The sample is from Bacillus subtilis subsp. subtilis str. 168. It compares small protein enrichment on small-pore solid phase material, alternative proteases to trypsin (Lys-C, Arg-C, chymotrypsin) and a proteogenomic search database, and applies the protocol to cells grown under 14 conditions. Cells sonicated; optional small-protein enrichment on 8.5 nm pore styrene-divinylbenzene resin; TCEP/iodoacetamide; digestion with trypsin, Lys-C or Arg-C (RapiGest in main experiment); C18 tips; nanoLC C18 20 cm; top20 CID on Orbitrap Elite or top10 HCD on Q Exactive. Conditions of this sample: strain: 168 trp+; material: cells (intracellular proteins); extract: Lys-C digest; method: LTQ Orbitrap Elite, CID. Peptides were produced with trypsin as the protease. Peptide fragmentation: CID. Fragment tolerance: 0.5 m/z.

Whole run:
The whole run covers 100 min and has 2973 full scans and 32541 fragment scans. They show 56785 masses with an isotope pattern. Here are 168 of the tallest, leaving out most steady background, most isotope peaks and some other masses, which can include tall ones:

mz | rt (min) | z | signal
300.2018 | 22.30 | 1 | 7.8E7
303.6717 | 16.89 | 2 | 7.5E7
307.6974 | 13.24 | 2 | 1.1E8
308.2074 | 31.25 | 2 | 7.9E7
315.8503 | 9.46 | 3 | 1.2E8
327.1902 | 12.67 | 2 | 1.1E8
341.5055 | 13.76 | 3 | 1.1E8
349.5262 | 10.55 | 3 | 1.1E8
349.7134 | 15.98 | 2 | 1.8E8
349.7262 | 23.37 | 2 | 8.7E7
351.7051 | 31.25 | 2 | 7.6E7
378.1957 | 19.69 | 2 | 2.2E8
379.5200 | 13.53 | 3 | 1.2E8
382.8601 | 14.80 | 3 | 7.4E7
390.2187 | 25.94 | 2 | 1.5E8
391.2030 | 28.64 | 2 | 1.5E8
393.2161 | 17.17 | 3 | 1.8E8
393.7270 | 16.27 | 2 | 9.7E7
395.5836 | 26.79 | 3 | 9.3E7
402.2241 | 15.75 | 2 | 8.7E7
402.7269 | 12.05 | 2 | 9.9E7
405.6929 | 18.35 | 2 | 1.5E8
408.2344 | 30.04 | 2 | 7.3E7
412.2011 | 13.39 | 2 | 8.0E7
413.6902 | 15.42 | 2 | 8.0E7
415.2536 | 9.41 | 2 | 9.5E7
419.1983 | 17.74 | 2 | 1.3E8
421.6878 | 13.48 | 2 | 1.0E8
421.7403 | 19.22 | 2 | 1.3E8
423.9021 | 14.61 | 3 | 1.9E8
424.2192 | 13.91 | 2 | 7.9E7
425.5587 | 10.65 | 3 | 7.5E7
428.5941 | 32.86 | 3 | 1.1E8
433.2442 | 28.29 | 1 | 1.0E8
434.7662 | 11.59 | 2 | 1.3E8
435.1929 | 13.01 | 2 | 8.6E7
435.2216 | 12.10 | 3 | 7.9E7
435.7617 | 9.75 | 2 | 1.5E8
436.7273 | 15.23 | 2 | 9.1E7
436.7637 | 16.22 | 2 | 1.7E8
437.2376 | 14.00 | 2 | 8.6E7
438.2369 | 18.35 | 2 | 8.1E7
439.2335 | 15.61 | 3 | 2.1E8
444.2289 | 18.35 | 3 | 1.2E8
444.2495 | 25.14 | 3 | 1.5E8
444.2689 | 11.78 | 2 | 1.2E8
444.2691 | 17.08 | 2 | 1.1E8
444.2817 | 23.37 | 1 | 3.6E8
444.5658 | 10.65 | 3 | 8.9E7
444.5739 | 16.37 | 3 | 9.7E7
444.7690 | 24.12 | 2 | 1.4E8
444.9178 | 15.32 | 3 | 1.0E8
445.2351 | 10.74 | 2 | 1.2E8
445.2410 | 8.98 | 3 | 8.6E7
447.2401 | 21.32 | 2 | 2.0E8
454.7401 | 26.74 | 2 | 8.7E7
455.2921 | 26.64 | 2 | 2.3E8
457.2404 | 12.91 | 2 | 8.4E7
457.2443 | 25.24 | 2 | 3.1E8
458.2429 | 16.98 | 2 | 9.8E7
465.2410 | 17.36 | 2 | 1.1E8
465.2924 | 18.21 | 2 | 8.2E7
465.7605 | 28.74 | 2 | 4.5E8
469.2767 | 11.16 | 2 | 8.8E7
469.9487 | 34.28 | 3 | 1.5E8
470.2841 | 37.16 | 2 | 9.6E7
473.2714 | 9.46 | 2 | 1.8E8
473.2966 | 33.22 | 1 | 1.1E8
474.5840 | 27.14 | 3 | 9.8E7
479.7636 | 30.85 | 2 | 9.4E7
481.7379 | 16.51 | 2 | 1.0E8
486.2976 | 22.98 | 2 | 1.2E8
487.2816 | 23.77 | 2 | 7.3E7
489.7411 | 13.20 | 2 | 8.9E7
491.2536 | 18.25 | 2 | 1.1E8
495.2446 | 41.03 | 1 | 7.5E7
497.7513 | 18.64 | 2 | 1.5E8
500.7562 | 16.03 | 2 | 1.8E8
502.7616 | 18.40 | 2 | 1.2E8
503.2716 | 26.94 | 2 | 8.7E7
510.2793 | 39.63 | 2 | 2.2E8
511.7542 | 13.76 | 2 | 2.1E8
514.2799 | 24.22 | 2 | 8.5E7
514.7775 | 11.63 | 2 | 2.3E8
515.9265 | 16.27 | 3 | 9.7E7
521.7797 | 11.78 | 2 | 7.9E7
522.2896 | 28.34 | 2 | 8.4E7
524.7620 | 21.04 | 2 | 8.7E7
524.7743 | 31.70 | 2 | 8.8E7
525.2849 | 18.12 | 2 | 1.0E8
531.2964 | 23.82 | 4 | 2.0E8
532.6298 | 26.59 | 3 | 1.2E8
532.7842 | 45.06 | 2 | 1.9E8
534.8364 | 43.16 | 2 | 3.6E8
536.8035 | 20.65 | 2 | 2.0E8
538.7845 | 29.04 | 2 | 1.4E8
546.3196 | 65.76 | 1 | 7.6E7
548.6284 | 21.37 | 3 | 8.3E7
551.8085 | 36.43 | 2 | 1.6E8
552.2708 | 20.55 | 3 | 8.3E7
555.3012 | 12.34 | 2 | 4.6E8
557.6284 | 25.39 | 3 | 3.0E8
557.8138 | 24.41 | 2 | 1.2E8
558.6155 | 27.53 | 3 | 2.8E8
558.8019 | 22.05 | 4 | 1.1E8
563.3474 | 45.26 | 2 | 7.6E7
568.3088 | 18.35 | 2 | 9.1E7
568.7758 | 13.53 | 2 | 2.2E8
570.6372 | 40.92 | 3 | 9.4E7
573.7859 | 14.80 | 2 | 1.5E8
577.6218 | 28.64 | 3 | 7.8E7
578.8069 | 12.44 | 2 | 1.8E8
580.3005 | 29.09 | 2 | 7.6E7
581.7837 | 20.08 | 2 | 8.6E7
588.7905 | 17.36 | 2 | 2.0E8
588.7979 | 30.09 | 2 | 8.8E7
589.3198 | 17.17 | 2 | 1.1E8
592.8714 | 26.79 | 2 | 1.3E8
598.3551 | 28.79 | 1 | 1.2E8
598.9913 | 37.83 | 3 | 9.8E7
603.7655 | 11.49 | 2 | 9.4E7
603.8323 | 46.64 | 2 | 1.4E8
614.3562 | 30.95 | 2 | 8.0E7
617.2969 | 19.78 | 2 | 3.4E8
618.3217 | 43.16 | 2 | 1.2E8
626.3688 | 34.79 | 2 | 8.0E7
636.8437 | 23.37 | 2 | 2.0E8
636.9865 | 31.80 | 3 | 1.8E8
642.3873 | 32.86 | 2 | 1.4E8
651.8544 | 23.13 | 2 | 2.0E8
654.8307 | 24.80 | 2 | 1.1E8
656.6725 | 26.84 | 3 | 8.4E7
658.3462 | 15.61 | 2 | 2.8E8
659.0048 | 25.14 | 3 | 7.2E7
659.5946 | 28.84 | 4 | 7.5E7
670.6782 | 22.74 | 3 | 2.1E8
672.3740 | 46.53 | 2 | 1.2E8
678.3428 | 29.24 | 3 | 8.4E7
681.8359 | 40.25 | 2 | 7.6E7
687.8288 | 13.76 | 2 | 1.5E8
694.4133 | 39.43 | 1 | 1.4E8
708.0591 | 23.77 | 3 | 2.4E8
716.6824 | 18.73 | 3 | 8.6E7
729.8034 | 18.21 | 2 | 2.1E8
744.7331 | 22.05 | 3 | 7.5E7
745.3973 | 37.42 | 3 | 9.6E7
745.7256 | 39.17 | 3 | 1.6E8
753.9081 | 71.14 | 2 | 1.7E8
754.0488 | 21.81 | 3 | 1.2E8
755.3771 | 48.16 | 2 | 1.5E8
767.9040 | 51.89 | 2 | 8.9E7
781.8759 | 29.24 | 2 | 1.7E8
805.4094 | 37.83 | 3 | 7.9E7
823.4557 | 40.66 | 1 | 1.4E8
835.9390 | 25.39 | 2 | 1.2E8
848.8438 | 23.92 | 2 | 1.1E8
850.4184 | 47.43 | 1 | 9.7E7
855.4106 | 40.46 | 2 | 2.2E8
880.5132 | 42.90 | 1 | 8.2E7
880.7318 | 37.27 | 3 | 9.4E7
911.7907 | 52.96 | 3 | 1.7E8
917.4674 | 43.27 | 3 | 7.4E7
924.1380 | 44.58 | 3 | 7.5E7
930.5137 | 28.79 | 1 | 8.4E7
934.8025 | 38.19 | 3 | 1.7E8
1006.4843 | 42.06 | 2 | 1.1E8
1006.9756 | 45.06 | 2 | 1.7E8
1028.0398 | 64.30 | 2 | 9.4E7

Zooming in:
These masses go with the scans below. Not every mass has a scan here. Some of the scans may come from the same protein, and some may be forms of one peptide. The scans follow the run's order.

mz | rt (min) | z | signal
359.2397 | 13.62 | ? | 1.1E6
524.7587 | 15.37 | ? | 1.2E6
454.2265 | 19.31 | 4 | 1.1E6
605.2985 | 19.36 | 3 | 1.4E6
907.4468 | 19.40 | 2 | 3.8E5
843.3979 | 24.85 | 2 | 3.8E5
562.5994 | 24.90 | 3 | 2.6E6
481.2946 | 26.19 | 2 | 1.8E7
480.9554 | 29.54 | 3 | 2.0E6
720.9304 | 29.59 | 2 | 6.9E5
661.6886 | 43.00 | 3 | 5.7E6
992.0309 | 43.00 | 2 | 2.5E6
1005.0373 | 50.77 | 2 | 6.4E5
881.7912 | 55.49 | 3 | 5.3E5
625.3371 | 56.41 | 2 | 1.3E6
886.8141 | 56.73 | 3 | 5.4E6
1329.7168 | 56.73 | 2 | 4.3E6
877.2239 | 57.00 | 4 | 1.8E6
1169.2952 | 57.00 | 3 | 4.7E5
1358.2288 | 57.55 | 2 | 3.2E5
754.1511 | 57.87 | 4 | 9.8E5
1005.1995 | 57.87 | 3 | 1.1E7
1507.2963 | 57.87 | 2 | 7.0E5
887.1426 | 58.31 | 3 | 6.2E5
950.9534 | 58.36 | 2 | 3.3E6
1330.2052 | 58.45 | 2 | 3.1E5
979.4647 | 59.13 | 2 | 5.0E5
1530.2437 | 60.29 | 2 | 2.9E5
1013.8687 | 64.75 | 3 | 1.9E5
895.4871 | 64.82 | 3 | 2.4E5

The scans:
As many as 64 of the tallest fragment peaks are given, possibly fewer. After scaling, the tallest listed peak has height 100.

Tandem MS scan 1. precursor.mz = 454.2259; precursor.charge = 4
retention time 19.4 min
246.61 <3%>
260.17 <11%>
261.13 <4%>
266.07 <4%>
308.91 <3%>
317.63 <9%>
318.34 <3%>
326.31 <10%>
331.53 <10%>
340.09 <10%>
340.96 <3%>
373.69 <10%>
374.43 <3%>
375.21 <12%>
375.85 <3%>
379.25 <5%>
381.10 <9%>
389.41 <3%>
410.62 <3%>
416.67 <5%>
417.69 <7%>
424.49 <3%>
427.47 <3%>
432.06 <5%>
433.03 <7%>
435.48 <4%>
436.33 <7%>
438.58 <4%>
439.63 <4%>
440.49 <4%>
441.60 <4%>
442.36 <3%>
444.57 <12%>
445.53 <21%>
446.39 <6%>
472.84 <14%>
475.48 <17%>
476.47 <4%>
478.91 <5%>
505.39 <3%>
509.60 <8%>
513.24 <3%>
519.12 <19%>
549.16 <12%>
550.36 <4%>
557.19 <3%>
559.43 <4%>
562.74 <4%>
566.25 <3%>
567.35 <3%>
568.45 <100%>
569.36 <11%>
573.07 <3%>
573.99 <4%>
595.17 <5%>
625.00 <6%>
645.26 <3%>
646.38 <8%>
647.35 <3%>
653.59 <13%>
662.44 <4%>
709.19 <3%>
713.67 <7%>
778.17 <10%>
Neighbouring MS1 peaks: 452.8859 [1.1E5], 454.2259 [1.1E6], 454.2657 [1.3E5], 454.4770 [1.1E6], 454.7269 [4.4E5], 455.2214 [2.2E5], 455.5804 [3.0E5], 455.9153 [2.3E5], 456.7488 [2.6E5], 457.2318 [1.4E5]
Top hit: KHDQGLWDRSSDELK, probability 0.99
Identified fragments:
y2	260.17
b2	266.07
b6 2+ or y6 2+	340.09
b3	381.10
y8 2+	475.48
b13 3+	519.12
b5-NH3	549.16
b5-NH3 isotope	550.36
b5	566.25
y9 2+	568.45
y11 2+	653.59
b13 2+	778.17

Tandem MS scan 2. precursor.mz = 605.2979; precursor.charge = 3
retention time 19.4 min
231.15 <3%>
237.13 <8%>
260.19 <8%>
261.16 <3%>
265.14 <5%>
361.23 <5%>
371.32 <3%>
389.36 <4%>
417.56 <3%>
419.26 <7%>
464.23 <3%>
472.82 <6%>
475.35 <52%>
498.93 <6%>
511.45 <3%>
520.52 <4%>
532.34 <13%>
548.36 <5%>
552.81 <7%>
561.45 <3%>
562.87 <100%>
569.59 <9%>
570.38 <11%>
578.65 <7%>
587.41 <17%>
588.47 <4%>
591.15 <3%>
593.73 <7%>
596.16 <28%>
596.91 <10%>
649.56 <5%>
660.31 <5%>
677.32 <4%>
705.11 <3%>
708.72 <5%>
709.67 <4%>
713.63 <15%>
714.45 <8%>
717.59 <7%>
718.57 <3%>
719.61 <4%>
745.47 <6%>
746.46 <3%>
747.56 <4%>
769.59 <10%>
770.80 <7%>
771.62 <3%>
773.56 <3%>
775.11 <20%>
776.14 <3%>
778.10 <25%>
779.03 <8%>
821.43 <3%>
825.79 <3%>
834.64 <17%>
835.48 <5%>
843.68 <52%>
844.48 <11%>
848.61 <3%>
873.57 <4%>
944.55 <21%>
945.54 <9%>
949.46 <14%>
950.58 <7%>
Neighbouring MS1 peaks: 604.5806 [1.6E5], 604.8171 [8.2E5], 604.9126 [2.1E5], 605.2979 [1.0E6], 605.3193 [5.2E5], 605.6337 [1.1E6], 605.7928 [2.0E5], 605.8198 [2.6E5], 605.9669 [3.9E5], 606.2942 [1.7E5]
The same neutral mass as scan 1, in a different charge state and at about the same time. Shared peaks include scan 1's b13 2+, y2 and y8 2+.
Top hit: KHDQGLWDRSSDELK, probability 0.99
Identified fragments:
y2	260.19
y3	389.36
y8 2+	475.35
y14 3+	562.87
y5	591.15
y6-H2O	660.31
b12 2+	713.63
y12 2+	717.59
y13 2+	775.11
b13 2+	778.10
y14 2+	843.68
y8	949.46
y8 isotope	950.58

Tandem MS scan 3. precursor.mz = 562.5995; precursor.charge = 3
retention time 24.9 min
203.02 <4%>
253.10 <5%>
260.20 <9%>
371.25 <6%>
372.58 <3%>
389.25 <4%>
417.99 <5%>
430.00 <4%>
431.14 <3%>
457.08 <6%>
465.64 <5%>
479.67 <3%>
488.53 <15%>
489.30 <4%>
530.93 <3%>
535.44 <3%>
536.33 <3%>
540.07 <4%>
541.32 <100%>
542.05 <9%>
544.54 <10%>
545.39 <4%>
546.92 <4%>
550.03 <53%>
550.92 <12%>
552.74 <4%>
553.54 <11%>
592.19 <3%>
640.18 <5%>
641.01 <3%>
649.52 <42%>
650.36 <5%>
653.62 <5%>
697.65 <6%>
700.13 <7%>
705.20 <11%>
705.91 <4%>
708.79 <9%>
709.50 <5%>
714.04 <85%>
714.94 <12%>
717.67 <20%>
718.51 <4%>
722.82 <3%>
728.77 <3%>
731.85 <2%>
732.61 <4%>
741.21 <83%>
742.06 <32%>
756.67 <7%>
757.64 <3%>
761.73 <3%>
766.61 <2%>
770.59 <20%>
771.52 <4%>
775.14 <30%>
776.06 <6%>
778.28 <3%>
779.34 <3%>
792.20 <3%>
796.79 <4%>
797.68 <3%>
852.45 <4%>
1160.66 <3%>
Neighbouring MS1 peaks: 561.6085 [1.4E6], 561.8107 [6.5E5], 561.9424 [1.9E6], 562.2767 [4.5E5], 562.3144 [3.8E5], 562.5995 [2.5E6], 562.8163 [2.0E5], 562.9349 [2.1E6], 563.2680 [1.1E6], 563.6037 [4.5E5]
Compared with scan 2, this peptide measures about 128.10 Da lighter. The peaks in common include scan 2's y2, y3, y12 2+ and y13 2+. Shifted by that mass, divided by the ion's charge: that scan's b12 2+ to 649.52 (b11 2+ here), b13 2+ to 714.04 (b12 2+ here).
Top hit: HDQGLWDRSSDELK, probability 0.99
Identified fragments:
b2	253.10
y2	260.20
y3-H2O	371.25
y3	389.25
b11 2+	649.52
y11 2+	653.62
b12-H2O 2+ or b12-NH3 2+	705.20
y12-NH3 2+ or y12-H2O 2+	708.79
b12 2+	714.04
y12 2+	717.67
b13 2+	770.59
y13 2+	775.14
b7	852.45

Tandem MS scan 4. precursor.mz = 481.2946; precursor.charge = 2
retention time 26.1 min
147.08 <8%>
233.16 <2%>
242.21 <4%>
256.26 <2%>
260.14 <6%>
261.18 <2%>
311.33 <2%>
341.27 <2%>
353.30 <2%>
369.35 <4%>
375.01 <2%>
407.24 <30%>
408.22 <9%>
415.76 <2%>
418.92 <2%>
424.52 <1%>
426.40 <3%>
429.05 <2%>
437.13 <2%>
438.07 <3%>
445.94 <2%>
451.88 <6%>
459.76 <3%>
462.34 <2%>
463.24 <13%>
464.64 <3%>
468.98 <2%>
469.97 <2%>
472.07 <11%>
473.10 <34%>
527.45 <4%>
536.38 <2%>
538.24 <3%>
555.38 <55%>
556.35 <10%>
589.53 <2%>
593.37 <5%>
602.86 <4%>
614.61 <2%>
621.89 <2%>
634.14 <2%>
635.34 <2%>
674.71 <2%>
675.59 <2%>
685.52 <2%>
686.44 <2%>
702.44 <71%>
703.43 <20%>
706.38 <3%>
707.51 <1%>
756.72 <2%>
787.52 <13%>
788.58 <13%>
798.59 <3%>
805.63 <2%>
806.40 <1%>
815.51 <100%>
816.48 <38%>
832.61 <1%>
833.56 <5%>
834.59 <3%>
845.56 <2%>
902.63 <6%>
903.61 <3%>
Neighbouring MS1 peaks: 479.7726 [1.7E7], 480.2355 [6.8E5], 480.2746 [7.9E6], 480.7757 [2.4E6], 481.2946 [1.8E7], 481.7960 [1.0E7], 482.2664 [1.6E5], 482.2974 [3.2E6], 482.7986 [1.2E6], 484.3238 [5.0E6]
Top hit: RVLGEFLK, probability 0.99
Identified fragments:
y1	147.08
y2-H2O	242.21
y2	260.14
a3	341.27
b3	369.35
y3	407.24
b4	426.40
prec-H2O 2+	472.07
a5	527.45
y4	536.38
b5-NH3	538.24
b5	555.38
b5 isotope	556.35
y5	593.37
b6-NH3	685.52
b6	702.44
b6 isotope	703.43
y6	706.38
y6 isotope	707.51
y7-H2O or a7	787.52
b7-NH3	798.59
b7	815.51
b7 isotope	816.48

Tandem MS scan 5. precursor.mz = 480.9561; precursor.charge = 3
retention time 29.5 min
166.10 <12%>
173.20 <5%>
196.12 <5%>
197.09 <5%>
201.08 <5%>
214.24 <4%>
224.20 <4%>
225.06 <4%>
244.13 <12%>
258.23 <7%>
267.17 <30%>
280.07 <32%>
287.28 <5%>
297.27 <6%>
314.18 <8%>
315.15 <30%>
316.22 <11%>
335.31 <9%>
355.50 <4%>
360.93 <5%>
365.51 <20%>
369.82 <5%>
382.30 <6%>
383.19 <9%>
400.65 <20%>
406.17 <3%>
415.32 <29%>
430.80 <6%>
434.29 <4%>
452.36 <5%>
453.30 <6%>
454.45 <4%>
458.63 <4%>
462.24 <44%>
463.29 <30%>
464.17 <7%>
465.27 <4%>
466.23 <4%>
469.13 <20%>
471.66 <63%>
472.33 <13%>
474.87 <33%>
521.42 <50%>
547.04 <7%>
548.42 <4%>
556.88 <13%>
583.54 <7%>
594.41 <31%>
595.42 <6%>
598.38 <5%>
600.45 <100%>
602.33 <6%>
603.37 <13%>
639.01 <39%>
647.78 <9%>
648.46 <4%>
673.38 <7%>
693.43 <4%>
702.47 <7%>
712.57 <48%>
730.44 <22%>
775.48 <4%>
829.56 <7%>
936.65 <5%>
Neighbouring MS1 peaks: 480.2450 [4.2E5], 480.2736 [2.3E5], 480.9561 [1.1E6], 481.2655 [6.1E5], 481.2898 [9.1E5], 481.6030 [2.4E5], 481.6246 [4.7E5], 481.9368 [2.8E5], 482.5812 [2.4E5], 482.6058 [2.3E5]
Top hit: QISAVIVGADRIAK, probability 0.99
Identified fragments:
y3 2+	166.10
a2	214.24
b2-H2O	224.20
y4 2+ or y7 3+	244.13
y3-NH3	314.18
y9 3+	315.15
b4-H2O	382.30
b4-NH3	383.19
y12 3+	400.65
y8 2+	415.32
y9 2+	471.66
prec-H2O 3+	474.87
y10 2+	521.42
y11 2+	556.88
b6-H2O	594.41
y12 2+	600.45
y5	602.33
b12-H2O 2+	603.37
b13-H2O 2+	639.01
b13 2+ or y13-H2O 2+	647.78
y6	673.38
b7-H2O	693.43
y7	730.44
y8	829.56

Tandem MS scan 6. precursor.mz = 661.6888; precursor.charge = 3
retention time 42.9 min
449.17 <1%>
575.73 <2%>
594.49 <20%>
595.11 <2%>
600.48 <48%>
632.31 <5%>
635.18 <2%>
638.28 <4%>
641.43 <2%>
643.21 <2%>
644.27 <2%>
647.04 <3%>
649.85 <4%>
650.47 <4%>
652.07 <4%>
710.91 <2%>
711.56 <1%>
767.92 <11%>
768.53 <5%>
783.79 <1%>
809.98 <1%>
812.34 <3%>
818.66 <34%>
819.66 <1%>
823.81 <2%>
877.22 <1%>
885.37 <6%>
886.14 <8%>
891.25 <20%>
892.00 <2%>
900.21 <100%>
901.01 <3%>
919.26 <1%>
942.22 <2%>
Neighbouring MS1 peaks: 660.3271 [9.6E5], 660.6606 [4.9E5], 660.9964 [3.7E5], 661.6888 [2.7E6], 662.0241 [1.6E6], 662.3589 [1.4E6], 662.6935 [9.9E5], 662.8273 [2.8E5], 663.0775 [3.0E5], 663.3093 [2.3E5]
Top hit: ALYTNQFTLSEALERVK, probability 0.90
Identified fragments:
y15-H2O 3+	594.49
y15 3+	600.48
y5	644.27
y11 2+	647.04
y12 2+	710.91
y13 2+	767.92
y14 2+	818.66
y15-H2O 2+	891.25
y15 2+	900.21

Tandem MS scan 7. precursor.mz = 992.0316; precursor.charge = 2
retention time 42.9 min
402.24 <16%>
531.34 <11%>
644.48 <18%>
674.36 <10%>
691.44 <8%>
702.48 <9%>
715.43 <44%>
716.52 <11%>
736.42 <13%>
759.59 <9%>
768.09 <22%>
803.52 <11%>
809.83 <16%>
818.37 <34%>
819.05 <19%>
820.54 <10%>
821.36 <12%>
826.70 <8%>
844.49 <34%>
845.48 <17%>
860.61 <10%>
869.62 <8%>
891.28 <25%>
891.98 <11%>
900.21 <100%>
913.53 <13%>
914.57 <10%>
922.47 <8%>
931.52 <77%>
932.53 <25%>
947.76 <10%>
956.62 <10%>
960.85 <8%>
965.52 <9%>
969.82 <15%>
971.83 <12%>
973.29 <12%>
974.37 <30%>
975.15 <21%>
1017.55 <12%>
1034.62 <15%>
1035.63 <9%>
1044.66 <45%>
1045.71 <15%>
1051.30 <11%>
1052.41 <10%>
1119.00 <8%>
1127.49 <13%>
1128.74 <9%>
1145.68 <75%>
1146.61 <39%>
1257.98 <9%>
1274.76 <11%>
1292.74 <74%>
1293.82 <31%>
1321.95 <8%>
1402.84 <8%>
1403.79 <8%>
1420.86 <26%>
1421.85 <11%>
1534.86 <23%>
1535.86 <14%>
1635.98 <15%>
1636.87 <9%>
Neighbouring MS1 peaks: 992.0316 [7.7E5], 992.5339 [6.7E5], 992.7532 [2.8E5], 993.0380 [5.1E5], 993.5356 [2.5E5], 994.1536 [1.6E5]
The same neutral mass as scan 6, in a different charge state and at about the same time. The peaks in common include scan 6's y5, y13 2+, y14 2+ and y15 2+.
Top hit: ALYTNQFTLSEALERVK, probability 0.99
Identified fragments:
y3	402.24
y4	531.34
y5	644.48
b6-NH3	674.36
b6	691.44
y6	715.43
y6 isotope	716.52
y13 2+	768.09
y14 2+	818.37
b7-NH3	821.36
y7	844.49
y7 isotope	845.48
b15 2+	869.62
y15 2+	900.21
y8-H2O	913.53
y8-H2O isotope	914.57
b8-NH3	922.47
y8	931.52
y8 isotope	932.53
y16 2+	956.62
b9-H2O	1034.62
b9-H2O isotope	1035.63
y9	1044.66
y9 isotope	1045.71
y10	1145.68
y10 isotope	1146.61
y11-H2O	1274.76
y11	1292.74
y11 isotope	1293.82
y12-H2O	1402.84
y12	1420.86
y12 isotope	1421.85
y13	1534.86
y13 isotope	1535.86
y14	1635.98
y14 isotope	1636.87

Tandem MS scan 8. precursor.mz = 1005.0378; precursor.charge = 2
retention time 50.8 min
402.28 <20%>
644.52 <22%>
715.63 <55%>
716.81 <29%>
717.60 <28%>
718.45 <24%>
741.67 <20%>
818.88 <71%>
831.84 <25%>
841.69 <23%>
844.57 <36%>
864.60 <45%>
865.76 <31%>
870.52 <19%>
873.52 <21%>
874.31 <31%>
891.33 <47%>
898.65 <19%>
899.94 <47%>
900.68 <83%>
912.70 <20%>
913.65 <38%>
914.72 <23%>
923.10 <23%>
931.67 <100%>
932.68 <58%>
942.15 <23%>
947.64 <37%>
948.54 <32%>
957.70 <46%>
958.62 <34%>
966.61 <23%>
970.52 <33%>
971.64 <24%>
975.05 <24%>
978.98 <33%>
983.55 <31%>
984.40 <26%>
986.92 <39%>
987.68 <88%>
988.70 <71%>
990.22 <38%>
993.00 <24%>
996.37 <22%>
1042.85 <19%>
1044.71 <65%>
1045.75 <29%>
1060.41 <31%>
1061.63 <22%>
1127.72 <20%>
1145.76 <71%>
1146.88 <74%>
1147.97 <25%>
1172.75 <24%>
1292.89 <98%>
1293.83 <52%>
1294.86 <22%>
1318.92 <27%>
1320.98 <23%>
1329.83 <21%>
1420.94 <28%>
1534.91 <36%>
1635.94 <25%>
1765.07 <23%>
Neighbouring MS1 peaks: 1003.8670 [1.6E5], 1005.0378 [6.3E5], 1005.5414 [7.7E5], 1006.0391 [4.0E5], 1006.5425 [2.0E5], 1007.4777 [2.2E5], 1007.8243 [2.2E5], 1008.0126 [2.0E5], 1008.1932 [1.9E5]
Compared with scan 7, the neutral mass is about 26.01 Da heavier. Shared peaks include that scan's y8, y9, y10, y11, y12, y13, y14 and y15 2+.
Top hit: [Delta:H(2)C(2)]-ALYTNQFTLSEALERVK, probability 0.75; else anything else, probability 0.25
Identified fragments:
y3	402.28
y5	644.52
y6	715.63
y6 isotope	716.81
y14 2+	818.88
y7	844.57
b7	864.60
b7 isotope	865.76
y15 2+	899.94
y8	931.67
y8 isotope	932.68
prec-H2O 2+	996.37
y9	1044.71
y9 isotope	1045.75
y10-H2O	1127.72
y10	1145.76
y11	1292.89
y11 isotope	1293.83
y12	1420.94
y13	1534.91
y14	1635.94

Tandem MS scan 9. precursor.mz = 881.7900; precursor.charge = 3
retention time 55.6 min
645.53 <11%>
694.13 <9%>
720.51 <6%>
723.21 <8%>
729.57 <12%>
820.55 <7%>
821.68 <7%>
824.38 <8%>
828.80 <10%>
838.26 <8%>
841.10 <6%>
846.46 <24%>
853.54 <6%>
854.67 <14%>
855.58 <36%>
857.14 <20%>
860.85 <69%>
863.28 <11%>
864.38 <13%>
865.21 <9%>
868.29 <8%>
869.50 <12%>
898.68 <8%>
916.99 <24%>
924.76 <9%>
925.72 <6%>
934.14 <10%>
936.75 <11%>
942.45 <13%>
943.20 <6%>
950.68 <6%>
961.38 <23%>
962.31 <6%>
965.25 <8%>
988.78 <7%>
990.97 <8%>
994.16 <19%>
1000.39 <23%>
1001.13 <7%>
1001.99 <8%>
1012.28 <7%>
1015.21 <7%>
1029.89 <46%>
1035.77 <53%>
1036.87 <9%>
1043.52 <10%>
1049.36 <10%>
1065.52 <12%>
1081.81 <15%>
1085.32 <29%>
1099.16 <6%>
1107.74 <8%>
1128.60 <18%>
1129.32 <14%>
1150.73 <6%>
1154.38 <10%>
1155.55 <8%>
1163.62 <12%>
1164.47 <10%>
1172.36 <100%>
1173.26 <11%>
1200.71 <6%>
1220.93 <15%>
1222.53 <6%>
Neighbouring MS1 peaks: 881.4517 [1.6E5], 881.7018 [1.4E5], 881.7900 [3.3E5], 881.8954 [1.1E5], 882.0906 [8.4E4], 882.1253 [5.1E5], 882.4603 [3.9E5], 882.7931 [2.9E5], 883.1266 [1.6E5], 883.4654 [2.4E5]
Top hit: SGGVSSVADLEALARNEADGVSGAIIGK, probability 0.99
Identified fragments:
y7	645.53
y14 2+	694.13
y15 2+	729.57
b18 2+	864.38
b20 2+	950.68
y20 2+ or b21 2+	1000.39
y21 2+	1035.77
b22 2+	1043.52
y22 2+	1085.32
b24 2+	1107.74
y23 2+	1128.60
y24 2+	1172.36
b26 2+	1220.93

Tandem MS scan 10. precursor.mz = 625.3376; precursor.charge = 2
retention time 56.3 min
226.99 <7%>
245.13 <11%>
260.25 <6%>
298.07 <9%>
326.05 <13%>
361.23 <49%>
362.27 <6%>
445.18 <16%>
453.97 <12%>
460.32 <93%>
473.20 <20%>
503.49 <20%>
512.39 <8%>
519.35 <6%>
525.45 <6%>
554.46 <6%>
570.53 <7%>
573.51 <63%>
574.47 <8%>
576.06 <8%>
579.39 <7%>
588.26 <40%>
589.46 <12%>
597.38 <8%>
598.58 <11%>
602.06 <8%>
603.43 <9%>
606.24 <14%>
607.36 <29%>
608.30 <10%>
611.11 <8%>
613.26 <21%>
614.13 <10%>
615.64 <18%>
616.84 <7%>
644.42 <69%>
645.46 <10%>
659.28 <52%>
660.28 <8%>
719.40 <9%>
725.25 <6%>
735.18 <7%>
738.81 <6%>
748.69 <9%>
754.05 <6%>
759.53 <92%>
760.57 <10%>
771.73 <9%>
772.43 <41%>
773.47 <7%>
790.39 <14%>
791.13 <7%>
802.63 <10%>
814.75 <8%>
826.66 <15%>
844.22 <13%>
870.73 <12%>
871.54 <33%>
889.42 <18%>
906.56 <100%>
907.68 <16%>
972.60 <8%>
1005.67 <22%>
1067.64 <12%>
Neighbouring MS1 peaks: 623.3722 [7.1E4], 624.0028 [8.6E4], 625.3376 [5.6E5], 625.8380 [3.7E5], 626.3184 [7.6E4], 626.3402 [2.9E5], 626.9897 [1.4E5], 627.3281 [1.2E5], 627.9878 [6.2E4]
Top hit: EDVFDAIVTLK, probability 0.99
Identified fragments:
b2-H2O	226.99
b2	245.13
y2	260.25
y3	361.23
y3 isotope	362.27
y8 2+	453.97
y4	460.32
b4-H2O	473.20
y9 2+	503.49
y5	573.51
y5 isotope	574.47
b5-H2O	588.26
b5	606.24
y6	644.42
y6 isotope	645.46
b6-H2O	659.28
y7	759.53
y7 isotope	760.57
b7-H2O	772.43
b7-H2O isotope	773.47
b7	790.39
b8	889.42
y8	906.56
y8 isotope	907.68
b9-H2O	972.60
y9	1005.67

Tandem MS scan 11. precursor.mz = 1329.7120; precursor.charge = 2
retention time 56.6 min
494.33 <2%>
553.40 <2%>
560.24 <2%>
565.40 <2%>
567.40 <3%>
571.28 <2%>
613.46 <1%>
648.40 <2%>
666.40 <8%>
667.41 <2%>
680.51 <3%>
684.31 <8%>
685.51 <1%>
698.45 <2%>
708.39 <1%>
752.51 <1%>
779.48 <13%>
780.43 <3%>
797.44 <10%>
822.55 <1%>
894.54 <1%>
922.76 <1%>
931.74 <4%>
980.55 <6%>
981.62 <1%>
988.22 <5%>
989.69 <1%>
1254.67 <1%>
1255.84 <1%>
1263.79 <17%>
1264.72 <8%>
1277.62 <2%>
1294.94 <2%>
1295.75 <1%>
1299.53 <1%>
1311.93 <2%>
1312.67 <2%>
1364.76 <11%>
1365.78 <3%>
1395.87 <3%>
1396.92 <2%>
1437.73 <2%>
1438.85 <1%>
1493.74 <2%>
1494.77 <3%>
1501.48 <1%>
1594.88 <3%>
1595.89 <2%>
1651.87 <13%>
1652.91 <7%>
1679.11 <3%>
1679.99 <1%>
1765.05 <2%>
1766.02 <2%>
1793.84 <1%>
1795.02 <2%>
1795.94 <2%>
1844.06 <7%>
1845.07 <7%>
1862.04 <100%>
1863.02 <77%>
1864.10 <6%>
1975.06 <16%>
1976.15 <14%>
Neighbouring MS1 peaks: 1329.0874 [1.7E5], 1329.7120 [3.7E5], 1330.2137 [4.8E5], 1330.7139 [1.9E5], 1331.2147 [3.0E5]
Top hit: AIADVTIIPIGTETPSVSAYVADVQK, probability 0.99
Identified fragments:
b6-H2O	553.40
b7-H2O	666.40
b7-H2O isotope	667.41
b7	684.31
b8-H2O	779.48
b8-H2O isotope	780.43
b8	797.44
y18 2+	931.74
y9	980.55
y9 isotope	981.62
y19 2+	988.22
y12	1263.79
y12 isotope	1264.72
y13	1364.76
y13 isotope	1365.78
b14	1395.87
b14 isotope	1396.92
y14	1493.74
y15	1594.88
y15 isotope	1595.89
y16	1651.87
y16 isotope	1652.91
b17	1679.11
b17 isotope	1679.99
b18	1766.02
y18-H2O	1844.06
y18	1862.04
y18 isotope	1863.02
y19	1975.06
y19 isotope	1976.15

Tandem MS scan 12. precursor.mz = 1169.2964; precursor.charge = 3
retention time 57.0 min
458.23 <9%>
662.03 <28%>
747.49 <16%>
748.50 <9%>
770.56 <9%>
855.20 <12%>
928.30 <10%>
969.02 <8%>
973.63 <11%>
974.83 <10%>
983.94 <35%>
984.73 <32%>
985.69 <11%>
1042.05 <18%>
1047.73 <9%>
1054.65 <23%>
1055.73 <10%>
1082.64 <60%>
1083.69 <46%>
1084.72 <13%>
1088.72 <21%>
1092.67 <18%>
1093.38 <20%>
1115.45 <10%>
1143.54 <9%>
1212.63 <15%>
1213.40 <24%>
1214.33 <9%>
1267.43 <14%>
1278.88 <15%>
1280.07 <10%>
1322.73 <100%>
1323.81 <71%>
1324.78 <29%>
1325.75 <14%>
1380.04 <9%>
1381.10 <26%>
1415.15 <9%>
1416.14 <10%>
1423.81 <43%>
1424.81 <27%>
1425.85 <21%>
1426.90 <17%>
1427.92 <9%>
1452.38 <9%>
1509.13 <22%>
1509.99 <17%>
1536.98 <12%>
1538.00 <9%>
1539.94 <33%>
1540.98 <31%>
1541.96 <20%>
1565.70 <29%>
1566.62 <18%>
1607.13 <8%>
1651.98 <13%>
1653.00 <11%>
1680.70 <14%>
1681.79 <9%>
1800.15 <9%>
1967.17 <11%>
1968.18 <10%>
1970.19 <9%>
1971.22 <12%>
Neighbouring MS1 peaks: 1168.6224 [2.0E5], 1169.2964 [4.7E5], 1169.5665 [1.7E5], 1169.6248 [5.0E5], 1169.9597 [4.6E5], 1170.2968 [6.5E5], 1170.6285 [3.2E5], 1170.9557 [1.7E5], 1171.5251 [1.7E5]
Top hit: ISGVRTAPSNVPVFNPAFDITPHDLISGIITEK, probability 0.99
Identified fragments:
y12 2+	662.03
y7	747.49
y7 isotope	748.50
b18 2+	928.30
y9	973.63
y18 2+	983.94
b20 2+	1042.05
a11	1054.65
b11	1082.64
b11 isotope	1083.69
y10	1088.72
b21 2+	1092.67
y22 2+	1212.63
b24 2+	1267.43
b13	1278.88
b13 isotope	1280.07
y12	1322.73
y13	1423.81
y13 isotope	1424.81
b28 2+	1452.38
b29 2+	1509.13
y14	1536.98
y14 isotope	1538.00
b15	1539.94
b15 isotope	1540.98
b30 2+	1565.70
b31-H2O 2+	1607.13
y15	1651.98
y15 isotope	1653.00
b32 2+	1680.70
y18	1967.17
y18 isotope	1968.18
b19	1970.19
b19 isotope	1971.22

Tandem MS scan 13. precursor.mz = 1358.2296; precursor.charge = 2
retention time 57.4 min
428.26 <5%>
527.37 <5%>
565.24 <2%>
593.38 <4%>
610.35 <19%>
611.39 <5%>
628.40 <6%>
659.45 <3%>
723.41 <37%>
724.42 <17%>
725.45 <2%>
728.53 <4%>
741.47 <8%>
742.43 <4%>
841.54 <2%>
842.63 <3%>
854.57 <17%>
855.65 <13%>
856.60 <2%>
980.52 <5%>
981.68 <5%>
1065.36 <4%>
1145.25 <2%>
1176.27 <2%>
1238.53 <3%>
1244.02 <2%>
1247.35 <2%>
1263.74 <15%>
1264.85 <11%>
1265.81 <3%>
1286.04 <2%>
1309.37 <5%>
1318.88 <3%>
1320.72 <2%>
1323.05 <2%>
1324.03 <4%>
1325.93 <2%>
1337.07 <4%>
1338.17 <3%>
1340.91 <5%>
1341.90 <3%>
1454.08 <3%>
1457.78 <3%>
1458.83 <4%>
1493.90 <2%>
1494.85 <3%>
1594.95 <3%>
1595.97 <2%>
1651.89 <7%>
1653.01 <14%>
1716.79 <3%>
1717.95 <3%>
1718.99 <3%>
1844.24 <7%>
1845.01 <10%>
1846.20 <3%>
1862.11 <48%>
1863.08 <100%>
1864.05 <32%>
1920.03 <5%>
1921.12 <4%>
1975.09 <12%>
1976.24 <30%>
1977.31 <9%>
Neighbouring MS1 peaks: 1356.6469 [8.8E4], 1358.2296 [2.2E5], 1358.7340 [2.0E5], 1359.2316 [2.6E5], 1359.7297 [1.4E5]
Top hit: no confident match

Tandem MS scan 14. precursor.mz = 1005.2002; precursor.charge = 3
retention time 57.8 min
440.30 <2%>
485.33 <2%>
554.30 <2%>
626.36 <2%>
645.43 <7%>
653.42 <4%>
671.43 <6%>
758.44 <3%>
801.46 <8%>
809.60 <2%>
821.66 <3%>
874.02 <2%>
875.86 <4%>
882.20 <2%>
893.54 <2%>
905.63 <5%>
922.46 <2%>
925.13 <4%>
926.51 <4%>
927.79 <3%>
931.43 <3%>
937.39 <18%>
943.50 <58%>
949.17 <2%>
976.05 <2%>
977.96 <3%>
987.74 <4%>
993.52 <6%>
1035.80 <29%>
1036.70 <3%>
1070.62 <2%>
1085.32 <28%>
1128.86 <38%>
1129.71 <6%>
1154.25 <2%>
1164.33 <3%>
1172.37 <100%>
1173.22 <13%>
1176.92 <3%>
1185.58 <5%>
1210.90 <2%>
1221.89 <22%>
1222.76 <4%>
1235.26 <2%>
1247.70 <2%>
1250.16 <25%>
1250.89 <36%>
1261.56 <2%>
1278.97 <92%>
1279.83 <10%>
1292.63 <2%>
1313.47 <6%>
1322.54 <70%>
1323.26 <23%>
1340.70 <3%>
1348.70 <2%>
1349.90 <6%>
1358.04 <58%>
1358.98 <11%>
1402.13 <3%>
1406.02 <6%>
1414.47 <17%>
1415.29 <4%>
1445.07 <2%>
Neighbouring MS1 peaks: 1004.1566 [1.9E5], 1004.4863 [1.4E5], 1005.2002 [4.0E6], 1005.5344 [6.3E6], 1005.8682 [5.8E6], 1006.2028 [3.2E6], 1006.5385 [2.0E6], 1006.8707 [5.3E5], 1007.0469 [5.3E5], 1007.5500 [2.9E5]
Relative to scan 9, this peptide measures about 370.23 Da heavier. Shared peaks include that scan's y7, y21 2+, y22 2+, y23 2+ and y24 2+.
Top hit: SVIASGGVSSVADLEALARNEADGVSGAIIGK, probability 0.99
Identified fragments:
b7-H2O	554.30
y7	645.43
b8-H2O	653.42
b8	671.43
b9	758.44
y9	801.46
y17 2+	821.66
b11-H2O	926.51
y30-H2O 3+	937.39
y30 3+	943.50
y21 2+	1035.80
y22 2+	1085.32
y23 2+	1128.86
y24 2+	1172.37
y25 2+	1221.89
y26 2+	1250.16
y27 2+	1278.97
y28 2+	1322.54
y29 2+	1358.04
y30 2+	1414.47

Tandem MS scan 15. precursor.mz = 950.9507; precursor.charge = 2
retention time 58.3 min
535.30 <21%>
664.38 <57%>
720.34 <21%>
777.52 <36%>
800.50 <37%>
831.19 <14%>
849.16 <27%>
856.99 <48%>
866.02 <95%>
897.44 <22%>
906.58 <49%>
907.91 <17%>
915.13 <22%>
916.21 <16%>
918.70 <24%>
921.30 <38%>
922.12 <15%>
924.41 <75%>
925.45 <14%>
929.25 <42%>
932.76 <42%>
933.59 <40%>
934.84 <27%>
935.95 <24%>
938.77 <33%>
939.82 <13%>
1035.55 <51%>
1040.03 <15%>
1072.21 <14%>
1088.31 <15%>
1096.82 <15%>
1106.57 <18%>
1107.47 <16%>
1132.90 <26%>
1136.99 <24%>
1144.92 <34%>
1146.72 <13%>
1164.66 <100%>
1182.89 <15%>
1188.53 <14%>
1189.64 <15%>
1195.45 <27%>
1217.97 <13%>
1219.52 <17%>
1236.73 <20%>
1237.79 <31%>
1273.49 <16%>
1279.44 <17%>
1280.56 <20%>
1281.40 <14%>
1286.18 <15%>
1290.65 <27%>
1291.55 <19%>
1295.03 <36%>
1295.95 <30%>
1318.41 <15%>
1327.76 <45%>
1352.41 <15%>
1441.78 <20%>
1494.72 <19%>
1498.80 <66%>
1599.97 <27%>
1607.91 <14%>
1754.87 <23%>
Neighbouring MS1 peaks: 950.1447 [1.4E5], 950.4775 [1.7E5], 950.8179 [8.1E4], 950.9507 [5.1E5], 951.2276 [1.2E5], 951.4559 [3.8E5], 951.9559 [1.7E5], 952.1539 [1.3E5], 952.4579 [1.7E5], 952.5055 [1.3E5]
Top hit: GIMTGNYEEEIEQLFK, probability 0.99
Identified fragments:
y4	535.30
y5	664.38
b7-NH3	720.34
y6	777.52
y13 2+	800.50
y14 2+	866.02
y7	906.58
y8	1035.55
b10-H2O	1106.57
y9-H2O	1146.72
y9	1164.66
b11-H2O	1219.52
b11	1237.79
y10	1327.76
y11	1441.78
b13	1494.72
y12	1498.80
y13	1599.97
b14	1607.91
b15	1754.87

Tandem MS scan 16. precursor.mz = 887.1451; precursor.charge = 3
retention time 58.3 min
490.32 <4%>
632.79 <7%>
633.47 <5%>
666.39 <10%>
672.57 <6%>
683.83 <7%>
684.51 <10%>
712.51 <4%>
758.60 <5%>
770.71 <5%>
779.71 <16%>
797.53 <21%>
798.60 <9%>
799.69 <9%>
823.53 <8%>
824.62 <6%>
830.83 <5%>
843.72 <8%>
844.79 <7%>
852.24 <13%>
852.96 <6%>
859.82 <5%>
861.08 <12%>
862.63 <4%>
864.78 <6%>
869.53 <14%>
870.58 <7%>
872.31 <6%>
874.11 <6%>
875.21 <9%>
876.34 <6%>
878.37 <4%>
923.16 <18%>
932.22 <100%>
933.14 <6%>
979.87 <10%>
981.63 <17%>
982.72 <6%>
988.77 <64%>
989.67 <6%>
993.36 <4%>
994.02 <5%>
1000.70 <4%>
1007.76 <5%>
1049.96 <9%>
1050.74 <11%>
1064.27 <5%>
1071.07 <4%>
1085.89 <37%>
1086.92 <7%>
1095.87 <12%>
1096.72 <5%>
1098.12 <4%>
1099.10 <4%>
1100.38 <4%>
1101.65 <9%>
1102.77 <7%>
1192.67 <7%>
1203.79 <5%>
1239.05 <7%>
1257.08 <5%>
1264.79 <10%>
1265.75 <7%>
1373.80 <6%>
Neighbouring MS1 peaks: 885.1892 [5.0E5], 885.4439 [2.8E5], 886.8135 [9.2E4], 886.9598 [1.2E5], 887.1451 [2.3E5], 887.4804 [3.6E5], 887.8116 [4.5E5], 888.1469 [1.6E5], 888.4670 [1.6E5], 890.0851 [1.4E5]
Relative to scan 11, the neutral mass is about 1.00 Da heavier. The peaks in common include scan 11's b7, b8 and y18 2+.
Top hit: AIADVTIIPIGTETPSVSAYVADVQ[Deamidated]K, probability 0.85; else anything else, probability 0.15
Identified fragments:
y4	490.32
b7-H2O	666.39
b7	684.51
b8	797.53
y7	823.53
y18-H2O 2+	923.16
y18 2+	932.22
y9	981.63
y9 isotope	982.72
y19 2+	988.77
b20 2+	1000.70
b10	1007.76
b22 2+	1085.89
y21 2+	1095.87
y12	1264.79
y12 isotope	1265.75

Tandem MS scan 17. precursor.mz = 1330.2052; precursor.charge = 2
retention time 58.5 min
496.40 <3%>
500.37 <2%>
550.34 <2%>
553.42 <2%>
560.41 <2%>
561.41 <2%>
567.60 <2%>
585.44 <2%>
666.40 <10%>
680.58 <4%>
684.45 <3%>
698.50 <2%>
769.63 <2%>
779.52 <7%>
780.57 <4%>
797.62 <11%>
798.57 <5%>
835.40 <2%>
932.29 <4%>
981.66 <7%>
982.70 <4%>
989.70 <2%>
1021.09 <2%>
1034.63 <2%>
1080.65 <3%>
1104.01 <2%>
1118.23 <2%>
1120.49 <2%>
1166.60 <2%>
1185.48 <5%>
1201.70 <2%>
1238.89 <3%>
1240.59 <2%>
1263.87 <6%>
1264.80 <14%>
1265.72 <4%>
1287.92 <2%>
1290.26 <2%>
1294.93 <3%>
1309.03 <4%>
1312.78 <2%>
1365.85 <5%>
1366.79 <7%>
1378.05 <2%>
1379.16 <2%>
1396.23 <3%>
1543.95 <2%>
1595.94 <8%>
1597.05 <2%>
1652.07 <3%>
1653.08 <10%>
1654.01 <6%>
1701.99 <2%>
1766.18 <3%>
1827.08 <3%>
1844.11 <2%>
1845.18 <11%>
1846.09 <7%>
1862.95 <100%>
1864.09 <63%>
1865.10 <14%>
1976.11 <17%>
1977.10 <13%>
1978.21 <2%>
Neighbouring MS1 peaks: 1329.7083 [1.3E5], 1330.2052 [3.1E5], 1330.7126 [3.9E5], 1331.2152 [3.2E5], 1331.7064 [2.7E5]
The same neutral mass as scan 16, at another charge and at about the same time. Shared peaks include that scan's b7, b8, y9, y12 and y18 2+.
Top hit: AIADVTIIPIGTETPSVSAYVADVQ[Deamidated]K, probability 0.80; else anything else, probability 0.20
Identified fragments:
b6-H2O	553.42
y5	561.41
b7-H2O	666.40
b7	684.45
a8	769.63
b8-H2O	779.52
b8	797.62
y18 2+	932.29
y9	981.66
y9 isotope	982.70
b10-H2O	989.70
y10	1080.65
y12	1264.80
y12 isotope	1265.72
y13	1365.85
b14-H2O	1378.05
b14-H2O isotope	1379.16
y15	1595.94
y15 isotope	1597.05
y16	1653.08
y16 isotope	1654.01
b18	1766.18
y18-H2O	1845.18
y18	1862.95
y18 isotope	1864.09
y19	1976.11
y19 isotope	1977.10

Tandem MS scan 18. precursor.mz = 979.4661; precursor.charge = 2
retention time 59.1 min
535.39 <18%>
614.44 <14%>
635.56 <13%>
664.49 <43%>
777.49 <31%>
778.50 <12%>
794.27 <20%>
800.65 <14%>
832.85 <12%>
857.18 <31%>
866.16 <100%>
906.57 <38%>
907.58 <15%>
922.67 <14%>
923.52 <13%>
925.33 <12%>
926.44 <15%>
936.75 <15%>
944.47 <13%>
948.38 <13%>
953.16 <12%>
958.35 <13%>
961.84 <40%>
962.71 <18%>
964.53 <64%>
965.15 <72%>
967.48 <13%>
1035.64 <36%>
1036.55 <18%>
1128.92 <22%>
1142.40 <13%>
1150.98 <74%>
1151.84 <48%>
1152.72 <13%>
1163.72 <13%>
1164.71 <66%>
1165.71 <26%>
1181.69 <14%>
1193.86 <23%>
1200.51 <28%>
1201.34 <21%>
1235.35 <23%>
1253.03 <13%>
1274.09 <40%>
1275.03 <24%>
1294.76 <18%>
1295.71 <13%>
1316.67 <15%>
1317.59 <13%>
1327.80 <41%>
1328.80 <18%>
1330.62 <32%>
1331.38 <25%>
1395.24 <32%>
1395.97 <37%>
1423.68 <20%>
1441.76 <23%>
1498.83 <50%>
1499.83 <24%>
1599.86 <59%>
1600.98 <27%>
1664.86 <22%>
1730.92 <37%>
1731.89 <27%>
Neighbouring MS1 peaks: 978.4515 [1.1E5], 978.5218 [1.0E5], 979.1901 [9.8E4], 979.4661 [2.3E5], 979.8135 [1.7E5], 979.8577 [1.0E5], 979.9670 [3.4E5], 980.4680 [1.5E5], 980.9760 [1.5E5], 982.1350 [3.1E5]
Relative to scan 15, this peptide measures about 57.03 Da heavier. The peaks in common include that scan's y8, y9, y10, y11, y12, y13, y13 2+ and y14 2+. Moved by the same mass: that scan's b11 to 1294.76, b14 to 1664.86.
Top hit: [Carbamidomethyl]-GIMTGNYEEEIEQLFK, probability 0.55; else GIM[Carbamidomethyl]TGNYEEEIEQLFK, probability 0.10; else anything else, probability 0.35
The site of the modification is ambiguous.
Identified fragments (first sequence):
y4	535.39
b6-NH3	614.44
y5	664.49
y6	777.49
y6 isotope	778.50
y13 2+	800.65
y14 2+	866.16
y7	906.57
y7 isotope	907.58
y15 2+	922.67
b8	923.52
y8	1035.64
y8 isotope	1036.55
y9	1164.71
y9 isotope	1165.71
b10	1181.69
b11	1294.76
b11 isotope	1295.71
y10	1327.80
y10 isotope	1328.80
b12	1423.68
y11	1441.76
y12	1498.83
y12 isotope	1499.83
y13	1599.86
y13 isotope	1600.98
b14	1664.86
y14	1730.92
y14 isotope	1731.89

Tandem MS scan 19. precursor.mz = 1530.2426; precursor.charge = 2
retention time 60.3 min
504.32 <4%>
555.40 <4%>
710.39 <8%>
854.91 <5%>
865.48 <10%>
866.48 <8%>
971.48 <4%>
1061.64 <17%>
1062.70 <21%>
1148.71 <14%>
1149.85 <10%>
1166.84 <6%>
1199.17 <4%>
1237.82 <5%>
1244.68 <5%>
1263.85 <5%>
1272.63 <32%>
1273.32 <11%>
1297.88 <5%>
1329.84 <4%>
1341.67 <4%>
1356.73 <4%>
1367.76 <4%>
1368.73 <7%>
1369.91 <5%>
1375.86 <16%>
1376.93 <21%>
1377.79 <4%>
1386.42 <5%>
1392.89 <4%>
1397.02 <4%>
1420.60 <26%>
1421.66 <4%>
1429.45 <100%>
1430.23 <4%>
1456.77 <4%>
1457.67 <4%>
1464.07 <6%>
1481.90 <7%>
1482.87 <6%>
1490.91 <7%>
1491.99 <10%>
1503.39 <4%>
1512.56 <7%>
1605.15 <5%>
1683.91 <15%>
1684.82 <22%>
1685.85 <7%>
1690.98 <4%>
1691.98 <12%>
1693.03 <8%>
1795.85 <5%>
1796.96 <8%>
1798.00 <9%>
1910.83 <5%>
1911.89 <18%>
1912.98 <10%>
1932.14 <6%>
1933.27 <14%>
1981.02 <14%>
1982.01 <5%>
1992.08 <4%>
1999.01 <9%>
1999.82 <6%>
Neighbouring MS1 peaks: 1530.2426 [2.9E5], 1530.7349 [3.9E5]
Top hit: SDPTDGHGGFGVGALSLDN[Deamidated]ISPVFVDVEEK, probability 0.85; else SDPTDGHGGFGVGALSLDNISPVFVDVEEK at M+1, probability 0.05
The extra dalton could be deamidation or an isotope peak.
Identified fragments (first sequence):
y4	504.32
b6-H2O	555.40
b7	710.39
y7	865.48
b10	971.48
y9	1061.64
y10	1148.71
y10 isotope	1149.85
y25 2+	1272.63
b15	1368.73
b15 isotope	1369.91
y12	1376.93
y12 isotope	1377.79
y28-H2O 2+	1420.60
y28 2+	1429.45
y13	1491.99
b18	1683.91
y15	1691.98
y15 isotope	1693.03
b20	1911.89
b20 isotope	1912.98
y18	1933.27
b21-H2O	1981.02
b21	1999.01
b21 isotope	1999.82

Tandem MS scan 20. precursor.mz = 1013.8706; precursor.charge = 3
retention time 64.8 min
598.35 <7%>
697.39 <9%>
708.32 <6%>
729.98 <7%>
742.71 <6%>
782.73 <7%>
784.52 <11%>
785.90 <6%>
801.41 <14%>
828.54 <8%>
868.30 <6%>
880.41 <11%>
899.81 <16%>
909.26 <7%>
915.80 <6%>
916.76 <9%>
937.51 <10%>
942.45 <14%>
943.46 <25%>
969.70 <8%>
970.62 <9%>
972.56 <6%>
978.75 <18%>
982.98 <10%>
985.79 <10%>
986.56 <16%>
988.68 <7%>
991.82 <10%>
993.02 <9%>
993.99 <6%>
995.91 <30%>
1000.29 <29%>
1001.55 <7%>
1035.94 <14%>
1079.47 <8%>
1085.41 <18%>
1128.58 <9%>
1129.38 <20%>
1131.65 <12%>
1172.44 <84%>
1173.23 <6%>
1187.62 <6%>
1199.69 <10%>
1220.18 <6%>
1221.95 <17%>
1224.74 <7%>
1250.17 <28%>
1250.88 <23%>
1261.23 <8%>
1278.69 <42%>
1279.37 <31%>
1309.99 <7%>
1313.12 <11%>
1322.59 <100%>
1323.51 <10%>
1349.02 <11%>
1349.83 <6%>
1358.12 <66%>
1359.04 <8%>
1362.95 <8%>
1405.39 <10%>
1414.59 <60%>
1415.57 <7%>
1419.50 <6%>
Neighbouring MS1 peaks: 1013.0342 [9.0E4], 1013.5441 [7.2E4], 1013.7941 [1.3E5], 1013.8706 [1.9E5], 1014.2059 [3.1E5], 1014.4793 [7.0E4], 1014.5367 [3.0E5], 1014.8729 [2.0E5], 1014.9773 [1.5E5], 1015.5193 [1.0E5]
Top hit: [Delta:H(2)C(2)]-SVIASGGVSSVADLEALARNEADGVSGAIIGK, probability 0.35; else anything else, probability 0.65
Identified fragments:
b7	598.35
b8	697.39
b9 or y9-NH3	784.52
y16 2+	785.90
y9	801.41
y19 2+ or a11	942.45
y30 3+	943.46
y20 2+	1000.29
y21 2+	1035.94
y22 2+	1085.41
y23 2+ or a13	1128.58
y24 2+	1172.44
y25 2+	1221.95
y26 2+	1250.17
b27-H2O 2+	1261.23
y27 2+	1278.69
y28 2+	1322.59
y29 2+	1358.12
y30-H2O 2+	1405.39
y30 2+	1414.59

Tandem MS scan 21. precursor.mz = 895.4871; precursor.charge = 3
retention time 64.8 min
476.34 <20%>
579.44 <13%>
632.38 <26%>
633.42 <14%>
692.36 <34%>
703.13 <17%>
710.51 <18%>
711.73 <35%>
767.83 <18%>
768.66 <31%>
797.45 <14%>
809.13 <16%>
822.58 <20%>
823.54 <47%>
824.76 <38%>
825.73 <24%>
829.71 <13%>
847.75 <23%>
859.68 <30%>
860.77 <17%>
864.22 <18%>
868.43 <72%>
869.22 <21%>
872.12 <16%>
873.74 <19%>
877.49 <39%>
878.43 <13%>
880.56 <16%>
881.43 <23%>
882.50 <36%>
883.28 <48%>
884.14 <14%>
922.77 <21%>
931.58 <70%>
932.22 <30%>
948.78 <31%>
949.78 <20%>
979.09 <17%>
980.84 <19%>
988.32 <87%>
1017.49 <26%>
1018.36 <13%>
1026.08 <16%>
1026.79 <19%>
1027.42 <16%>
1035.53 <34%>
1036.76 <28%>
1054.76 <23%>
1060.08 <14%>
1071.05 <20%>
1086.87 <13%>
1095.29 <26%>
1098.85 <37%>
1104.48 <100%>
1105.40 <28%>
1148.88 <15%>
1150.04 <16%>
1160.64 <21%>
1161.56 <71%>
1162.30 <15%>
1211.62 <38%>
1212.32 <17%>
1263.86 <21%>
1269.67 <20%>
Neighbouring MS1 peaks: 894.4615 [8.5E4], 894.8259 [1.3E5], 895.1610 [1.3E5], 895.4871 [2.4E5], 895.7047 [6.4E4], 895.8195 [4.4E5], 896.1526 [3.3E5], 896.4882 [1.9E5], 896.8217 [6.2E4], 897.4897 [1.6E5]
Top hit: [Delta:H(2)C(2)]-AIADVTIIPIGTETPSVSAYVADVQK, probability 0.30; else anything else, probability 0.70
Identified fragments:
y12 2+	632.38
b7-H2O	692.36
b7	710.51
b14 2+	711.73
y7	822.58
b8	823.54
y17 2+	883.28
y18 2+	931.58
b19 2+	932.22
y19 2+	988.32
y21 2+	1095.29
b22 2+	1098.85
b25 2+	1269.67

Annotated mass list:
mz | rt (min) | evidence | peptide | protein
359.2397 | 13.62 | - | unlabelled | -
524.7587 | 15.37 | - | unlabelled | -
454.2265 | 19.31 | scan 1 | KHDQGLWDRSSDELK | ywhD
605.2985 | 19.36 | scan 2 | KHDQGLWDRSSDELK | ywhD
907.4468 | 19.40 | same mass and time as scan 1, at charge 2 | KHDQGLWDRSSDELK | ywhD
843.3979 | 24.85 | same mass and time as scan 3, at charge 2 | HDQGLWDRSSDELK | ywhD
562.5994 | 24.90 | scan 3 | HDQGLWDRSSDELK | ywhD
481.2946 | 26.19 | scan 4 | RVLGEFLK | ywhD
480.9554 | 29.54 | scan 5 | QISAVIVGADRIAK | mtnA
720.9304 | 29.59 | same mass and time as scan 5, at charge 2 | QISAVIVGADRIAK | mtnA
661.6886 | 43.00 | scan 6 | ALYTNQFTLSEALERVK | hisA
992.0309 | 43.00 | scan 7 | ALYTNQFTLSEALERVK | hisA
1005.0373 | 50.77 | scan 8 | [Delta:H(2)C(2)]-ALYTNQFTLSEALERVK (uncertain) | hisA, if the peptide is right
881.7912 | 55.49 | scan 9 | SGGVSSVADLEALARNEADGVSGAIIGK | hisA
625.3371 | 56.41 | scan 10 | EDVFDAIVTLK | mtnA
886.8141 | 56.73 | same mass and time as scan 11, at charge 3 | AIADVTIIPIGTETPSVSAYVADVQK | yqgV
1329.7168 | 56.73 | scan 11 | AIADVTIIPIGTETPSVSAYVADVQK | yqgV
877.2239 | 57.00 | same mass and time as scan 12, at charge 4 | ISGVRTAPSNVPVFNPAFDITPHDLISGIITEK | mtnA
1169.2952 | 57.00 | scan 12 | ISGVRTAPSNVPVFNPAFDITPHDLISGIITEK | mtnA
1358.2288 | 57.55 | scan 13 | unlabelled | -
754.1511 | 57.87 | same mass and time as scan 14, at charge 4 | SVIASGGVSSVADLEALARNEADGVSGAIIGK | hisA
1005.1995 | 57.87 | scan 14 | SVIASGGVSSVADLEALARNEADGVSGAIIGK | hisA
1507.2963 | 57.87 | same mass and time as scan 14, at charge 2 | SVIASGGVSSVADLEALARNEADGVSGAIIGK | hisA
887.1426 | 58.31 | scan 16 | AIADVTIIPIGTETPSVSAYVADVQ[Deamidated]K | yqgV
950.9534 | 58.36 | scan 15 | GIMTGNYEEEIEQLFK | mtnA
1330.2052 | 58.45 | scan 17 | AIADVTIIPIGTETPSVSAYVADVQ[Deamidated]K (uncertain) | yqgV, if the peptide is right
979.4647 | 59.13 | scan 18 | [Carbamidomethyl]-GIMTGNYEEEIEQLFK (uncertain) | mtnA, if the peptide is right
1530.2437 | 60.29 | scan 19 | SDPTDGHGGFGVGALSLDN[Deamidated]ISPVFVDVEEK | ywhD
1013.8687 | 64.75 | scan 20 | [Delta:H(2)C(2)]-SVIASGGVSSVADLEALARNEADGVSGAIIGK (only a guess) | hisA, if the peptide is right
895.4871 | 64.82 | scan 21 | [Delta:H(2)C(2)]-AIADVTIIPIGTETPSVSAYVADVQK (only a guess) | yqgV, if the peptide is right

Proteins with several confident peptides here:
- Scans 1, 2, 3, 4 and 19: 4 peptides of Uncharacterized protein YwhD (ywhD, P70996). These scans cover residues 16-45 and 142-164 of its 172 residues.
- Scans 5, 10, 12 and 15: 4 peptides of Methylthioribose-1-phosphate isomerase (mtnA, O31662). These scans cover residues 39-49, 231-244 and 300-348 of its 353 residues. Scan 18 may belong here too.
- Scans 6, 7, 9 and 14: 3 peptides of 1-(5-phosphoribosyl)-5-[(5-phosphoribosylamino)methylideneamino] imidazole-4-carboxamide isomerase (hisA, O35006). These scans cover residues 195-243 of its 245 residues. Scans 8 and 20 may belong here too.